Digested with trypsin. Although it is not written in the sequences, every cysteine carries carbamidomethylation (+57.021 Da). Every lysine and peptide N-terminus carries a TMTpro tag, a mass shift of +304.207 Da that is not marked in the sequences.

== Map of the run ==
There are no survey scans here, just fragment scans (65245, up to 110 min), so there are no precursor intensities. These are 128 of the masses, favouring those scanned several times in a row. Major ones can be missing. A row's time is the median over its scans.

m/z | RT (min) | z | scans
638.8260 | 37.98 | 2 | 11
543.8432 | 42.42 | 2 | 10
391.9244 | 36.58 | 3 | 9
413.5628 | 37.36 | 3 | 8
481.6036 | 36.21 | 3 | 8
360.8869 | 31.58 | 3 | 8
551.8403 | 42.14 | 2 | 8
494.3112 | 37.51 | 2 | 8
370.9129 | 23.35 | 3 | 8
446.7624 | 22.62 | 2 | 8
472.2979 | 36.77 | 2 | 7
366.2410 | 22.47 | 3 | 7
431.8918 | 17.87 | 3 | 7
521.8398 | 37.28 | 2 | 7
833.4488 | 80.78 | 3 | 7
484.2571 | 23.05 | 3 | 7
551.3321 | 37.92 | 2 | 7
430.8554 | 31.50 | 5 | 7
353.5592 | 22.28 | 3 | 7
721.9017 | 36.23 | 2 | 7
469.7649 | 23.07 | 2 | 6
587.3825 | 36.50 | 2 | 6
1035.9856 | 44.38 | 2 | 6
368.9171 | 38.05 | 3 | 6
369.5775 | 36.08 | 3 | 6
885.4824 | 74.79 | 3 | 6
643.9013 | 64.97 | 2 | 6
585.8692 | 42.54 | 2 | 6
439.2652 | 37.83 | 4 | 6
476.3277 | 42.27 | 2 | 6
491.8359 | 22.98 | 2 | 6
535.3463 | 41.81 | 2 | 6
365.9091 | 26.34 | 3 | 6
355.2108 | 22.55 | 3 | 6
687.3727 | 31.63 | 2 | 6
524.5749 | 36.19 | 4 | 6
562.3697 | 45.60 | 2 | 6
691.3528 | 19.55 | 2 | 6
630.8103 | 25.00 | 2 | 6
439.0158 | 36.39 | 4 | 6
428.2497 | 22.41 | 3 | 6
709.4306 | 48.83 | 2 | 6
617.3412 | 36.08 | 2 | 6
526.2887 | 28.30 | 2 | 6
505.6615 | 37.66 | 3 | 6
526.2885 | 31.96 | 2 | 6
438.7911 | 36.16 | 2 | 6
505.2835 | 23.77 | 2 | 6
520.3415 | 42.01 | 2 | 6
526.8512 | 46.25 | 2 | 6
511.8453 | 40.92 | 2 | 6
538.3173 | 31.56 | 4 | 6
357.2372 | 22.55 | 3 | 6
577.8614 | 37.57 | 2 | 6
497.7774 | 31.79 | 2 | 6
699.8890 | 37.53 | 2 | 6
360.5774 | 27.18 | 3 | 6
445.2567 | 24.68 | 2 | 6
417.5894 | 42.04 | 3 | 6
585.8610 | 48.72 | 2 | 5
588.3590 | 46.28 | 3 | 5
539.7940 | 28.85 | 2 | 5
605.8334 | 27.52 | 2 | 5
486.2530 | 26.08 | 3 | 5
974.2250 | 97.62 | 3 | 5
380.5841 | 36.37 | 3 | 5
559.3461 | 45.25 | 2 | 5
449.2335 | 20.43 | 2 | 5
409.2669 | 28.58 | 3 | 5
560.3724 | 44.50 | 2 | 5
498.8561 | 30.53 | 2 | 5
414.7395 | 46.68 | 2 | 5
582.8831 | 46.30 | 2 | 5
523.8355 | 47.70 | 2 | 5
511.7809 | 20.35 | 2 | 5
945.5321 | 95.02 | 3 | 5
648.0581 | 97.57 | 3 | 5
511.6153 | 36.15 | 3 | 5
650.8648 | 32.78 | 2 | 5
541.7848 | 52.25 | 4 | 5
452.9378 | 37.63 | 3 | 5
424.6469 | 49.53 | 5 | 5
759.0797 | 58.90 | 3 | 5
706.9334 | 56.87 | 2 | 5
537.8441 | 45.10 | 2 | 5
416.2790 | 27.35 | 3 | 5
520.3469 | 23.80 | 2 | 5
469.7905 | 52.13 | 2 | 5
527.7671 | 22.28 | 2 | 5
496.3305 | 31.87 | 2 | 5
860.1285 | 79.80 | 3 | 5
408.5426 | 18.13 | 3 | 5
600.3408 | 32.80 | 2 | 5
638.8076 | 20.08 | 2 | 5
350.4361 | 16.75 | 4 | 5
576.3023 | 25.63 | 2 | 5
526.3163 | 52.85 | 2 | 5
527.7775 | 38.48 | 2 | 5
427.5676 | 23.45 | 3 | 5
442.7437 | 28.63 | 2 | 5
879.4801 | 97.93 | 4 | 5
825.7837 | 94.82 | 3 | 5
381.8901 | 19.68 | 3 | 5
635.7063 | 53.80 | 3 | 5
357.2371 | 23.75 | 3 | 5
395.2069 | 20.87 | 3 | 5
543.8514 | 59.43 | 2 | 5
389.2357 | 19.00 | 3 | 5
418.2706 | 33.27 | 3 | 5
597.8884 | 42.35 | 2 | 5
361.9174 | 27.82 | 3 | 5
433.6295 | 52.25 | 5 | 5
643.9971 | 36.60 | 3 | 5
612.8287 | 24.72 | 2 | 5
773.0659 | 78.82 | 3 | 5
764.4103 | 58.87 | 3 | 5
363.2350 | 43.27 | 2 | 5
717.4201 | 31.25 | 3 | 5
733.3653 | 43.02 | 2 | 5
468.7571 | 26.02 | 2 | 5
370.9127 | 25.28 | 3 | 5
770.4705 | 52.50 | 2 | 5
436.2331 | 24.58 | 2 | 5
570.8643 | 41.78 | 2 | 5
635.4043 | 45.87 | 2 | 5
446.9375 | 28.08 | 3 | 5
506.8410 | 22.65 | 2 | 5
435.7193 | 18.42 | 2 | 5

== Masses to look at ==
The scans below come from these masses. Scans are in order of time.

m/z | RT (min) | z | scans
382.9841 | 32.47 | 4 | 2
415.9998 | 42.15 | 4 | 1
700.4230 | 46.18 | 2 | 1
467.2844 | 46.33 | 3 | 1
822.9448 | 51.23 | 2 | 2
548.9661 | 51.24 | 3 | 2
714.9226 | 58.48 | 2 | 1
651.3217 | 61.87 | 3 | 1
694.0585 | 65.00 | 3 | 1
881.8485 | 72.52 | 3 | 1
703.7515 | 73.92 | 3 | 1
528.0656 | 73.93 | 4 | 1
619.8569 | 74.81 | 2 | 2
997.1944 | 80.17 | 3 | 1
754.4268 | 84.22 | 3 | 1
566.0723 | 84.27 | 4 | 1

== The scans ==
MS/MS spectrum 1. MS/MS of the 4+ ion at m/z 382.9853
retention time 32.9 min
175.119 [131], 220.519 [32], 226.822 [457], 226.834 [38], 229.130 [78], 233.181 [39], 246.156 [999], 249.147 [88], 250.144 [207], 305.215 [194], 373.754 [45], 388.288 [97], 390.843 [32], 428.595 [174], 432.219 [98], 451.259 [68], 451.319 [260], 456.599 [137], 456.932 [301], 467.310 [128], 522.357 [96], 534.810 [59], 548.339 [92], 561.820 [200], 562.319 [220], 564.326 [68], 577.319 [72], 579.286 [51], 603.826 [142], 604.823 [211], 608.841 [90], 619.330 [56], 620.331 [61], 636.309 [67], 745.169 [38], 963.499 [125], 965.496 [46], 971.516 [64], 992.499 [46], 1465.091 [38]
Peak labels: [(175.12, "y1"), (229.13, "y2-NH3"), (246.16, "y2"), (305.22, "intact tag"), (428.60, "b6³⁺"), (432.22, "y4"), (467.31, "b3-NH3²⁺"), (534.81, "y7²⁺"), (579.29, "y5"), (636.31, "y6")]
Rank 1: RKGFADAR
Probability correct: 98%

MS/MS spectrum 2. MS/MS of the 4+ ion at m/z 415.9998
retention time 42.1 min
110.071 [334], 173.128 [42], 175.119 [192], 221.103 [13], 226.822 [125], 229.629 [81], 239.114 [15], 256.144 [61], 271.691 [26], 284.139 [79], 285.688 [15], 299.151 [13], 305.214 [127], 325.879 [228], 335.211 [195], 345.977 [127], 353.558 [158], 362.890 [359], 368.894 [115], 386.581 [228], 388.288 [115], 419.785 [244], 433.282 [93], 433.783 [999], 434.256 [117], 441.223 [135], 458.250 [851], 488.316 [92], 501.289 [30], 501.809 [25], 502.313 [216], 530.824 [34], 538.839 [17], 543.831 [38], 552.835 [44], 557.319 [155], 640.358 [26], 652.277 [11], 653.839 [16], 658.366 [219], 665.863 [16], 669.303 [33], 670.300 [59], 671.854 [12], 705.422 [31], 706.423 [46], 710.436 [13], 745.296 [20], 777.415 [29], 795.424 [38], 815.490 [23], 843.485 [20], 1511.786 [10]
Peak labels: [(110.07, "immonium H"), (175.12, "y1"), (221.10, "HT-H2O internal"), (229.63, "y3²⁺"), (239.11, "HT internal"), (256.14, "PW-CO internal"), (284.14, "PW internal"), (305.21, "intact tag"), (335.21, "b3³⁺"), (368.89, "b4³⁺"), (433.78, "b2²⁺"), (434.26, "b1"), (441.22, "y3-NH3"), (458.25, "y3"), (502.31, "b3²⁺"), (543.83, "b4-H2O²⁺"), (552.84, "b4²⁺"), (557.32, "y4"), (640.36, "y5-H2O"), (658.37, "y5"), (777.42, "y6-H2O"), (795.42, "y6")]
Rank 1: EKHTVPWR
Probability correct: 99%

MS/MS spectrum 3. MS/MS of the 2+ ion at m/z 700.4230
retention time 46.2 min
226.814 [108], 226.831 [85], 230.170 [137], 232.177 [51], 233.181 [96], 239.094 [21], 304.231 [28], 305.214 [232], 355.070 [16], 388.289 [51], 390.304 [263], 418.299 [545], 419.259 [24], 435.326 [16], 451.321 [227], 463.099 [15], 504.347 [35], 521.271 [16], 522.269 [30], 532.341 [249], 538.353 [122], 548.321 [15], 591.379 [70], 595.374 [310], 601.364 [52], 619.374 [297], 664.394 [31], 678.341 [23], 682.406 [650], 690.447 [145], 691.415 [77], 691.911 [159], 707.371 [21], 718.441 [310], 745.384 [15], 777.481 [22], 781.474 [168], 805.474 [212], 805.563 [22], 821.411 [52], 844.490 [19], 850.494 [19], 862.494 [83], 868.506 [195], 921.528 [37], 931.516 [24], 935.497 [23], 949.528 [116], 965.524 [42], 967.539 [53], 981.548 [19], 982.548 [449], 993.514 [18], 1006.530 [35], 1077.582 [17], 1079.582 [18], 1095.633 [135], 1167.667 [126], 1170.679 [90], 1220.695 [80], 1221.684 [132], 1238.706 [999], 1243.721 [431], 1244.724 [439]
Peak labels: [(305.21, "intact tag"), (390.30, "a1"), (418.30, "b1"), (451.32, "y1"), (504.35, "a2"), (532.34, "b2"), (538.35, "y2"), (591.38, "a3"), (595.37, "y3"), (601.36, "b3-H2O"), (619.37, "b3"), (664.39, "y4-H2O"), (682.41, "y4"), (690.45, "a4"), (691.42, "precursor-H2O²⁺"), (691.91, "precursor-NH3²⁺"), (718.44, "b4"), (777.48, "a5"), (781.47, "y5"), (805.47, "b5"), (844.49, "b6-H2O"), (850.49, "y6-H2O"), (862.49, "b6"), (868.51, "y6"), (921.53, "a7"), (931.52, "b7-H2O"), (949.53, "b7"), (965.52, "y7-NH3"), (982.55, "y7")]
Rank 1: INSVSGSK
Probability correct: 99%

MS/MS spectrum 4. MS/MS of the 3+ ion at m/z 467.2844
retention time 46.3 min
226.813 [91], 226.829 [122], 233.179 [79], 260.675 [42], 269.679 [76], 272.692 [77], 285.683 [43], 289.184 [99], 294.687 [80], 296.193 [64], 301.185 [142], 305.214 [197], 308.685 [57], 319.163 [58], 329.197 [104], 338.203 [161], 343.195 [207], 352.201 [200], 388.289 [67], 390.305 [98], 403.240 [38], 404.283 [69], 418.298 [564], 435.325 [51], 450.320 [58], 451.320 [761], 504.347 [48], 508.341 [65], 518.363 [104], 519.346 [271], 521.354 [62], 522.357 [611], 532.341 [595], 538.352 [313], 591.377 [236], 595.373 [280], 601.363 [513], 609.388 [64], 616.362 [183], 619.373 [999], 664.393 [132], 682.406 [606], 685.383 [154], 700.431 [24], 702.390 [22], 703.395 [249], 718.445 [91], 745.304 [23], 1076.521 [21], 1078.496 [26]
The same neutral mass as scan 3, in a different charge state and at about the same time. Shared peaks include that scan's b1, b2, b3, b4, y1, y2, y3 and y4.
Peak labels: [(260.68, "y2-H2O²⁺"), (269.68, "y2²⁺"), (289.18, "y3-H2O²⁺"), (305.21, "intact tag"), (390.31, "a1"), (418.30, "b1"), (451.32, "y1"), (504.35, "a2"), (532.34, "b2"), (538.35, "y2"), (591.38, "a3"), (595.37, "y3"), (601.36, "b3-H2O"), (619.37, "b3"), (664.39, "y4-H2O"), (682.41, "y4"), (700.43, "b4-H2O"), (718.45, "b4")]
Rank 1: INSVSGSK
Probability correct: 99%

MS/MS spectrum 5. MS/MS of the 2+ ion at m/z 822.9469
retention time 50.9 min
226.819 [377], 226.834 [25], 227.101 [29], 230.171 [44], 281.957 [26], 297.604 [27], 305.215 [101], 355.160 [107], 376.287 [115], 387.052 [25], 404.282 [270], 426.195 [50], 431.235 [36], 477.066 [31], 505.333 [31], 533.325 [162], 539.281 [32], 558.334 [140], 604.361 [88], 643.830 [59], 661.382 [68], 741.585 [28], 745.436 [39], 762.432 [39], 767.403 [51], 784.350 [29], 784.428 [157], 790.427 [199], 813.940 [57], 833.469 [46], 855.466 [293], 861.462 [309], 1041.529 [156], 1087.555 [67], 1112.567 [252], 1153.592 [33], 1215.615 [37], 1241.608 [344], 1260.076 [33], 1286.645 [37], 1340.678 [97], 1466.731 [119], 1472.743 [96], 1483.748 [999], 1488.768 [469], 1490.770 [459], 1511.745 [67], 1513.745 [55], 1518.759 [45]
Peak labels: [(227.10, "PE internal"), (305.22, "intact tag"), (355.16, "PEQ internal"), (376.29, "a1"), (404.28, "b1"), (426.20, "APEQ internal"), (505.33, "a2"), (533.33, "b2"), (539.28, "PEQAL internal"), (558.33, "y5"), (604.36, "b3"), (661.38, "b4"), (762.43, "a5"), (767.40, "y7-NH3"), (784.43, "y7"), (790.43, "b5"), (813.94, "precursor-H2O²⁺"), (833.47, "a6"), (855.47, "y8"), (861.46, "b6"), (1041.53, "y10"), (1087.56, "b8"), (1112.57, "y11"), (1215.62, "b9"), (1241.61, "y12"), (1286.65, "b10")]
Rank 1: VEAGEAPEQALAR
Probability correct: 99%

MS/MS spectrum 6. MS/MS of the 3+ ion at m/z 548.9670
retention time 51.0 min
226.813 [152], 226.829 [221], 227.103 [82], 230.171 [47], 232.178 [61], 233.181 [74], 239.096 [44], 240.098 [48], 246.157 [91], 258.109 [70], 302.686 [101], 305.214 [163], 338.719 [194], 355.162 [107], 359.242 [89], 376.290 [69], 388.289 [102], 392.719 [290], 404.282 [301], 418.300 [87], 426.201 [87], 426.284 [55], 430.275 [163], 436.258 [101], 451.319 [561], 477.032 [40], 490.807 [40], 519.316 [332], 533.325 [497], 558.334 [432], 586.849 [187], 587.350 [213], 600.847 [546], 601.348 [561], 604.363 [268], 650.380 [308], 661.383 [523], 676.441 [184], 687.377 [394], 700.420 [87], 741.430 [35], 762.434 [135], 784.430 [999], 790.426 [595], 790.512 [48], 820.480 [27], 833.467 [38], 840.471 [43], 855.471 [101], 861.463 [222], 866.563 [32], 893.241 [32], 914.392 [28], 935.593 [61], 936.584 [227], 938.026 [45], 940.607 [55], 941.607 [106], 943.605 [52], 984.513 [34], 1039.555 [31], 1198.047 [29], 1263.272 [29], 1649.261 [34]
The same neutral mass as scan 5, in a different charge state and at about the same time. Recurring here: scan 5's b2, b3, b4, b5, b6, y5, y7 and y8.
Peak labels: [(227.10, "PE internal"), (240.10, "EQ-H2O internal"), (246.16, "y2"), (258.11, "EQ internal"), (305.21, "intact tag"), (355.16, "PEQ internal"), (359.24, "y3"), (376.29, "a1"), (392.72, "y7²⁺"), (404.28, "b1"), (426.20, "APEQ internal"), (430.28, "y4"), (533.33, "b2"), (558.33, "y5"), (604.36, "b3"), (661.38, "b4"), (687.38, "y6"), (762.43, "a5"), (784.43, "y7"), (790.43, "b5"), (833.47, "a6"), (855.47, "y8"), (861.46, "b6"), (984.51, "y9")]
Rank 1: VEAGEAPEQALAR
Probability correct: 99%

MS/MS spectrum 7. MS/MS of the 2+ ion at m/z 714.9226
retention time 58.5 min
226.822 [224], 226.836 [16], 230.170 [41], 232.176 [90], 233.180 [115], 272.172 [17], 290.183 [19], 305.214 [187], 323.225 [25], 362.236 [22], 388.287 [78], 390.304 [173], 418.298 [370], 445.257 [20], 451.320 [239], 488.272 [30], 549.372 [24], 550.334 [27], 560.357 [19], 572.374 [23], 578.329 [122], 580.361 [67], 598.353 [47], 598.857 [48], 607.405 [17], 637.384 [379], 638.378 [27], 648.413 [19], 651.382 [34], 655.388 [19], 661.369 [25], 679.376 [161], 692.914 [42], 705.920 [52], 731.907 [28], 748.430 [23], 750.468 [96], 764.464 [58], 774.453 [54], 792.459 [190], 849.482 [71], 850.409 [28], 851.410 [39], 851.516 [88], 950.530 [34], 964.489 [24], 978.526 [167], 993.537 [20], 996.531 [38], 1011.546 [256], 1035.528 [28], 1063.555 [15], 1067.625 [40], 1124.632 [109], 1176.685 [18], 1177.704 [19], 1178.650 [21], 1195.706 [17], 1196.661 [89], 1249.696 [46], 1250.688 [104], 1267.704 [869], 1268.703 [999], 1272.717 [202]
Peak labels: [(305.21, "intact tag"), (390.30, "a1"), (418.30, "b1"), (451.32, "y1"), (550.33, "a2"), (578.33, "b2"), (580.36, "y2"), (637.38, "y3"), (651.38, "a3"), (661.37, "b3-H2O"), (679.38, "b3"), (705.92, "precursor-H2O²⁺"), (750.47, "y4"), (764.46, "a4"), (774.45, "b4-H2O"), (792.46, "b4"), (849.48, "b5"), (851.52, "y5"), (950.53, "a6"), (978.53, "b6"), (993.54, "y6-H2O"), (1011.55, "y6")]
Rank 1: ICTLGEK
Probability correct: 99%

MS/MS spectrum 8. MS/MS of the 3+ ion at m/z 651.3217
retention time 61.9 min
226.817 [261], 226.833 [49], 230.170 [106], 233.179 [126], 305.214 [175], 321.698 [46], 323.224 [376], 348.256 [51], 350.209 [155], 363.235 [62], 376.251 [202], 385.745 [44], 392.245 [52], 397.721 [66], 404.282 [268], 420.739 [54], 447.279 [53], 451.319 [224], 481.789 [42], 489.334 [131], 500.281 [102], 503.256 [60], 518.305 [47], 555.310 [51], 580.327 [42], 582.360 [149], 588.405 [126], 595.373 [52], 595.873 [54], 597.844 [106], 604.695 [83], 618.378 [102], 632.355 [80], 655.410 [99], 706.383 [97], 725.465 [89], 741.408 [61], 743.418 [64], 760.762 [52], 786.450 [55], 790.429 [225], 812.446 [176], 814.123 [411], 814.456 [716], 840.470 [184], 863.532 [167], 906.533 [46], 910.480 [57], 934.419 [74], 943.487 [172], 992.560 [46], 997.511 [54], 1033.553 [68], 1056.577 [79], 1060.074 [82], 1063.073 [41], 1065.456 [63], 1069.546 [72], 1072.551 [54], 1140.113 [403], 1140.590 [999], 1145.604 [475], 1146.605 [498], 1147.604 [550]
Peak labels: [(305.21, "intact tag"), (404.28, "b1"), (503.26, "y4"), (655.41, "b4"), (786.45, "b5"), (934.42, "y7"), (1065.46, "y8")]
Rank 1: VPPGMTMMYHAQER
Probability correct: 90%
Another precursor seems to contribute: SYVSAMIAR (2+, m/z 651.36): b2 555.31, b4 741.41, b5 812.45, y8 910.48, b6 943.49, b7 1056.58

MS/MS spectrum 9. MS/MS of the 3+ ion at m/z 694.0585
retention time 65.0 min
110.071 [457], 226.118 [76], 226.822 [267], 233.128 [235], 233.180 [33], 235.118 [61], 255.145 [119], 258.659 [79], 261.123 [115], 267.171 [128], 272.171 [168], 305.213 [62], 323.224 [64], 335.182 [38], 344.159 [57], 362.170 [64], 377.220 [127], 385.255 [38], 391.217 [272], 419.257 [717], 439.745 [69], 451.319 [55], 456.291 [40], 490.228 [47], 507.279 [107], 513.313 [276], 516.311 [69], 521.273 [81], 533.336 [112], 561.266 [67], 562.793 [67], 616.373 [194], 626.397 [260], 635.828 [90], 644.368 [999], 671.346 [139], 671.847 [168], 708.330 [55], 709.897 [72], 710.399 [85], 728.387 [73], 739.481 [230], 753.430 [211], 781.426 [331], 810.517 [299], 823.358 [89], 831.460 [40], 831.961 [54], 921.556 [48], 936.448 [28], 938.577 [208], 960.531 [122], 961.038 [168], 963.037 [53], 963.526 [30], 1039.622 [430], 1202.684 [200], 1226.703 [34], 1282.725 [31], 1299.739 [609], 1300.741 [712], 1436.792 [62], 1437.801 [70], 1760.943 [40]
Peak labels: [(110.07, "immonium H"), (226.12, "PQ internal"), (233.13, "PY-CO internal"), (235.12, "HP internal"), (255.15, "y2-NH3"), (261.12, "PY internal"), (272.17, "y2"), (305.21, "intact tag"), (344.16, "PYT-H2O internal"), (362.17, "PYT internal"), (385.26, "y3"), (391.22, "b4²⁺"), (419.26, "b1"), (439.75, "b5²⁺"), (456.29, "y4"), (490.23, "PYTQ internal"), (513.31, "y5"), (516.31, "b2"), (521.27, "b6²⁺"), (561.27, "PYTQA internal"), (562.79, "b7-H2O²⁺"), (616.37, "a3"), (626.40, "y6"), (635.83, "b8²⁺"), (644.37, "b3"), (671.35, "b9²⁺"), (671.85, "b9²⁺ isotope"), (709.90, "y13-H2O²⁺"), (710.40, "y13-H2O²⁺ isotope"), (739.48, "y7"), (753.43, "a4"), (781.43, "b4"), (810.52, "y8"), (831.46, "y15²⁺"), (831.96, "y15²⁺ isotope"), (921.56, "y9-NH3"), (938.58, "y9"), (1039.62, "y10"), (1202.68, "y11"), (1299.74, "y12"), (1300.74, "y12 isotope"), (1436.79, "y13"), (1437.80, "y13 isotope")]
Rank 1: NPQHPYTQALIGAIPR
Probability correct: 99%

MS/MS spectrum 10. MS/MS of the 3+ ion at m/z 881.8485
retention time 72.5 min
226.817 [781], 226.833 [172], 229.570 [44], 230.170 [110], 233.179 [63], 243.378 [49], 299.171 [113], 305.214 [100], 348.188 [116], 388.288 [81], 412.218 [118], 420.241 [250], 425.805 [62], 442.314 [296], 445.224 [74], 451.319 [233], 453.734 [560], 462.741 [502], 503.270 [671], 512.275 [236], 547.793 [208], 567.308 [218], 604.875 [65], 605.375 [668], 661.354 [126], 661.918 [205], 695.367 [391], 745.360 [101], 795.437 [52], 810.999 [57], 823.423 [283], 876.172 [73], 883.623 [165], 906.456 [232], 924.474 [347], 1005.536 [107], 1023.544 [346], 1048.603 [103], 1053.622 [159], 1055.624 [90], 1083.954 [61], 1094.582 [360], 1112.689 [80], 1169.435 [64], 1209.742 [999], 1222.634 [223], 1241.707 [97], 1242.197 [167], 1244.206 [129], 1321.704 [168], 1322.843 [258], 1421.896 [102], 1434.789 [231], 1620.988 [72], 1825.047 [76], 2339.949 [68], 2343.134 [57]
Peak labels: [(299.17, "VAQ internal"), (305.21, "intact tag"), (420.24, "b1"), (442.31, "y2²⁺"), (451.32, "y1"), (567.31, "b2"), (605.38, "y5²⁺"), (661.92, "y6²⁺"), (695.37, "b3"), (795.44, "a4"), (811.00, "y9²⁺"), (823.42, "b4"), (876.17, "precursor-NH3³⁺"), (883.62, "y2"), (906.46, "b5-H2O"), (924.47, "b5"), (1005.54, "b6-H2O"), (1023.54, "b6"), (1094.58, "b7"), (1112.69, "y4"), (1209.74, "y5"), (1222.63, "b8"), (1321.70, "b9"), (1421.90, "y7"), (1434.79, "b10"), (1620.99, "y9")]
Rank 1: DFQQTVAQVLPNDKK
Probability correct: 99%

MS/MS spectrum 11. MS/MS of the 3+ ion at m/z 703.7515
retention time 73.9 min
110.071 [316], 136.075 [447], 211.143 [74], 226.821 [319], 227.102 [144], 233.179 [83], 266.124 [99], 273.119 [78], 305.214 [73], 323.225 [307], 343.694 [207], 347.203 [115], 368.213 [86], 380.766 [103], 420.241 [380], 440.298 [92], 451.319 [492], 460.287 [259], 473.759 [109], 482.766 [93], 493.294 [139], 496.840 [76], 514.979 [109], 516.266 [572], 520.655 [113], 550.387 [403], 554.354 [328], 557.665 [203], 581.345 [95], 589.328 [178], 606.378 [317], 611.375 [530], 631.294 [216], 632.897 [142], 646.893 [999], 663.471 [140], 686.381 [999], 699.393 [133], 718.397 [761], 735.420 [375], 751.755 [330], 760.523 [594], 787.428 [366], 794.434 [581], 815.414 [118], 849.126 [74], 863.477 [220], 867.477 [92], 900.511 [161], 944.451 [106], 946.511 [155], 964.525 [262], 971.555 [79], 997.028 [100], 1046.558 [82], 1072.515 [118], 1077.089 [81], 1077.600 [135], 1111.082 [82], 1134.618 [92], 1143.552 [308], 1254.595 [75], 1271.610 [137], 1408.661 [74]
Peak labels: [(273.12, "GNT internal"), (305.21, "intact tag"), (380.77, "y4²⁺"), (451.32, "y1"), (493.29, "b2"), (550.39, "y2"), (606.38, "b3"), (663.47, "y3"), (735.42, "b4"), (760.52, "y4"), (863.48, "b5"), (946.51, "b6-H2O"), (964.53, "b6"), (1077.60, "b7")]
Rank 1: STLEQTIGNTPLVK
Probability correct: 99%

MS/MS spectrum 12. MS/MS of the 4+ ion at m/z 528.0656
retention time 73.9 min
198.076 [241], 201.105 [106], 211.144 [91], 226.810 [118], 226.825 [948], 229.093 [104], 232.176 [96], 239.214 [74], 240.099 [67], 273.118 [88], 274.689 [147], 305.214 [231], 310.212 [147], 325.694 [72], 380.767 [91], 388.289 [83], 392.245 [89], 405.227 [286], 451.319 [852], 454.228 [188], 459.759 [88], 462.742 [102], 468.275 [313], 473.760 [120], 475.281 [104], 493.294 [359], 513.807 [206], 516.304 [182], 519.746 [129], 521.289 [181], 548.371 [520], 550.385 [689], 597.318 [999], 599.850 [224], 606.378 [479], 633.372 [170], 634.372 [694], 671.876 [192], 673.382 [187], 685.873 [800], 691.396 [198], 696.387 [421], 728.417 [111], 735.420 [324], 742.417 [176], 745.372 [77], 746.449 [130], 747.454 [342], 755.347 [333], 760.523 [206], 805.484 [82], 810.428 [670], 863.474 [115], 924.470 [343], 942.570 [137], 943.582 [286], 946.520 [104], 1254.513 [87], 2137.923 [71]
The same neutral mass as scan 11, at another charge and at about the same time. Shared peaks include scan 11's b2, b3, b4, b5, y1, y2, y4 and y4²⁺.
Peak labels: [(273.12, "GNT internal"), (305.21, "intact tag"), (310.21, "PLV internal"), (380.77, "y4²⁺"), (392.25, "b1"), (451.32, "y1"), (475.28, "b2-H2O"), (493.29, "b2"), (550.39, "y2"), (606.38, "b3"), (735.42, "b4"), (760.52, "y4"), (863.47, "b5"), (946.52, "b6-H2O")]
Rank 1: STLEQTIGNTPLVK
Probability correct: 99%

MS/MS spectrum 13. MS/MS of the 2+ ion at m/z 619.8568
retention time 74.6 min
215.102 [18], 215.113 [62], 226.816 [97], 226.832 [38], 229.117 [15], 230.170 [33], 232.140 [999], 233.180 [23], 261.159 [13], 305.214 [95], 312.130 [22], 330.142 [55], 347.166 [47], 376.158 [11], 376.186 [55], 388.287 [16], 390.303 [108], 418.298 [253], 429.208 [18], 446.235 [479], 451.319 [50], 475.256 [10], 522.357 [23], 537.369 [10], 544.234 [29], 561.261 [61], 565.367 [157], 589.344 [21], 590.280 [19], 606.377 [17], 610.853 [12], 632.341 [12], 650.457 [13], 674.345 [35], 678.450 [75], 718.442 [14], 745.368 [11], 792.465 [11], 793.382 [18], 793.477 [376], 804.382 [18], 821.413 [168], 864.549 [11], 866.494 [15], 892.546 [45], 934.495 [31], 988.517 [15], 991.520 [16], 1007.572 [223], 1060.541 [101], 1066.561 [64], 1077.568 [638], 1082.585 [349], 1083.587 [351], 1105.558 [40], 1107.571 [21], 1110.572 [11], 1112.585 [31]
Peak labels: [(215.10, "DV internal"), (215.11, "y2-NH3"), (229.12, "LD internal"), (232.14, "y2"), (261.16, "FL internal"), (305.21, "intact tag"), (330.14, "y3-NH3"), (347.17, "y3"), (376.19, "FLD internal"), (390.30, "a1"), (418.30, "b1"), (429.21, "y4-NH3"), (446.24, "y4"), (475.26, "FLDV internal"), (537.37, "a2"), (544.23, "y5-NH3"), (561.26, "y5"), (565.37, "b2"), (610.85, "precursor-H2O²⁺"), (650.46, "a3"), (674.35, "y6"), (678.45, "b3"), (793.48, "b4"), (804.38, "y7-NH3"), (821.41, "y7"), (864.55, "a5"), (892.55, "b5"), (1007.57, "b6")]
Rank 1: IFLDVDGR
Probability correct: 99%

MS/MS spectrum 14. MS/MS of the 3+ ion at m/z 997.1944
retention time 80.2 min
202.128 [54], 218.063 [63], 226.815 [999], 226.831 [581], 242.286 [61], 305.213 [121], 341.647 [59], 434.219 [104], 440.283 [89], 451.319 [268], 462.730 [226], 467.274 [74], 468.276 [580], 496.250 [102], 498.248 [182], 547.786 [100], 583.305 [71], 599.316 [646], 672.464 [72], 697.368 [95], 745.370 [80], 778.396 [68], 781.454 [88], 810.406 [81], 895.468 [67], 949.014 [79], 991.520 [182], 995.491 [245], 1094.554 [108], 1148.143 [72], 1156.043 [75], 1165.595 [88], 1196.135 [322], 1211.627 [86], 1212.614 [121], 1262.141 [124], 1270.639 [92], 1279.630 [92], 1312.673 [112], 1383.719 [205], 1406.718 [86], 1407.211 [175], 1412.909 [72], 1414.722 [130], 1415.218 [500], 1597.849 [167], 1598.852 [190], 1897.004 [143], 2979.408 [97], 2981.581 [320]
Peak labels: [(305.21, "intact tag"), (440.28, "a1"), (451.32, "y1"), (468.28, "b1"), (496.25, "PNGGAV internal"), (599.32, "b2"), (810.41, "b4"), (991.52, "precursor-NH3³⁺"), (995.49, "b7"), (1094.55, "b8"), (1165.60, "b9"), (1196.14, "y20²⁺"), (1211.63, "y7"), (1212.61, "b20²⁺"), (1279.63, "b10"), (1312.67, "y8"), (1383.72, "y9"), (1597.85, "y11"), (1598.85, "y11 isotope")]
Rank 1: YMPNGGAVANITLATSESWRDK
Probability correct: 99%

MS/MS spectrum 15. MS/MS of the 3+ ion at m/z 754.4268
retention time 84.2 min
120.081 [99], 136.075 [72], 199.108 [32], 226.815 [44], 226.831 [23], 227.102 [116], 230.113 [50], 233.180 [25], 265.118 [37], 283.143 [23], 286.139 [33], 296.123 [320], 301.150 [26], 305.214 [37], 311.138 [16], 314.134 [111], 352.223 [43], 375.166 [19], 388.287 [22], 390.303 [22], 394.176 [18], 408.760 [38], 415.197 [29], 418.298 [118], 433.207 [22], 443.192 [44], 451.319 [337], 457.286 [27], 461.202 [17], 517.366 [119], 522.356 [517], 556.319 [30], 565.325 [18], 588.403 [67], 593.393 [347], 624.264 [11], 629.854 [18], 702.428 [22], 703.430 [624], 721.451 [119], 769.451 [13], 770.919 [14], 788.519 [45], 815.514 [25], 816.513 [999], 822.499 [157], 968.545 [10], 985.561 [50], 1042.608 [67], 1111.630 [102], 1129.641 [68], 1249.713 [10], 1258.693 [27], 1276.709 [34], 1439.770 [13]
Peak labels: [(120.08, "immonium F"), (136.08, "immonium Y"), (199.11, "PE-CO internal"), (227.10, "PE internal"), (230.11, "TQ internal"), (265.12, "YT internal"), (283.14, "FY-CO internal"), (286.14, "VAD internal"), (296.12, "PES-H2O internal"), (301.15, "TQA internal"), (305.21, "intact tag"), (311.14, "FY internal"), (314.13, "PES internal"), (390.30, "a1"), (418.30, "b1"), (451.32, "y1"), (461.20, "PESF internal"), (517.37, "b2"), (522.36, "y2"), (588.40, "b3"), (593.39, "y3"), (624.26, "PESFY internal"), (703.43, "b4"), (721.45, "y4"), (770.92, "y11-H2O²⁺"), (788.52, "a5"), (816.51, "b5"), (822.50, "y5"), (985.56, "y6"), (1042.61, "b7"), (1111.63, "b8-H2O"), (1129.64, "b8"), (1258.69, "b9-H2O"), (1276.71, "b9"), (1439.77, "b10")]
Rank 1: LVADLPESFYTQAAK
Probability correct: 99%

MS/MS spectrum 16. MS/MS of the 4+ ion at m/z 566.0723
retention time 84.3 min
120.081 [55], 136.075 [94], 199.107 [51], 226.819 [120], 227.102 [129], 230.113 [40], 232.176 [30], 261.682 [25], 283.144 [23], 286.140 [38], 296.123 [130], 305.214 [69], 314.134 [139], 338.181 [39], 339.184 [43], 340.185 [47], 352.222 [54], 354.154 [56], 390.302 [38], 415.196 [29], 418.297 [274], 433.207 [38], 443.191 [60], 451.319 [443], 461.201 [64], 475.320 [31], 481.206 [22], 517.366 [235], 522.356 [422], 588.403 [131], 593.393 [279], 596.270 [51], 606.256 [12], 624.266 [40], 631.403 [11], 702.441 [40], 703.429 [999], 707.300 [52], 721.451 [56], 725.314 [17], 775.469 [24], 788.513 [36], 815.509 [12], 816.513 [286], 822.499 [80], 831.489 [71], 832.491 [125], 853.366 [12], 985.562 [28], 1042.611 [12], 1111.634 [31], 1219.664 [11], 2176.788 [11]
The same neutral mass as scan 15, at another charge and at about the same time. Shared peaks include that scan's b5, b7, y1, y2, y3, y4, y5 and y6.
Peak labels: [(120.08, "immonium F"), (136.08, "immonium Y"), (199.11, "PE-CO internal"), (227.10, "PE internal"), (230.11, "TQ internal"), (261.68, "y2²⁺"), (286.14, "VAD internal"), (296.12, "PES-H2O internal"), (305.21, "intact tag"), (314.13, "PES internal"), (340.19, "LPE internal"), (390.30, "a1"), (418.30, "b1"), (451.32, "y1"), (461.20, "PESF internal"), (517.37, "b2"), (522.36, "y2"), (588.40, "b3"), (593.39, "y3"), (624.27, "PESFY internal"), (703.43, "b4"), (721.45, "y4"), (725.31, "PESFYT internal"), (788.51, "a5"), (816.51, "b5"), (822.50, "y5"), (985.56, "y6"), (1042.61, "b7"), (1111.63, "b8-H2O"), (1219.66, "y8")]
Rank 1: LVADLPESFYTQAAK
Probability correct: 99%

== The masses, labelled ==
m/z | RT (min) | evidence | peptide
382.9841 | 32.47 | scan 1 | RKGFADAR
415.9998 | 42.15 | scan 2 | EKHTVPWR
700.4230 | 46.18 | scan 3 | INSVSGSK
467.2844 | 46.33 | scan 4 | INSVSGSK
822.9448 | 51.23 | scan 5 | VEAGEAPEQALAR
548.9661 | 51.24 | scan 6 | VEAGEAPEQALAR
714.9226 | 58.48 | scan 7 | ICTLGEK
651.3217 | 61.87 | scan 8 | VPPGMTMMYHAQER
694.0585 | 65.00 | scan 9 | NPQHPYTQALIGAIPR
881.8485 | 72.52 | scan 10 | DFQQTVAQVLPNDKK
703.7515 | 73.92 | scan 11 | STLEQTIGNTPLVK
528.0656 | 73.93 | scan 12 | STLEQTIGNTPLVK
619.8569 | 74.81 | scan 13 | IFLDVDGR
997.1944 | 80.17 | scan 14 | YMPNGGAVANITLATSESWRDK
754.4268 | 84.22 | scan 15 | LVADLPESFYTQAAK
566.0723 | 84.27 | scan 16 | LVADLPESFYTQAAK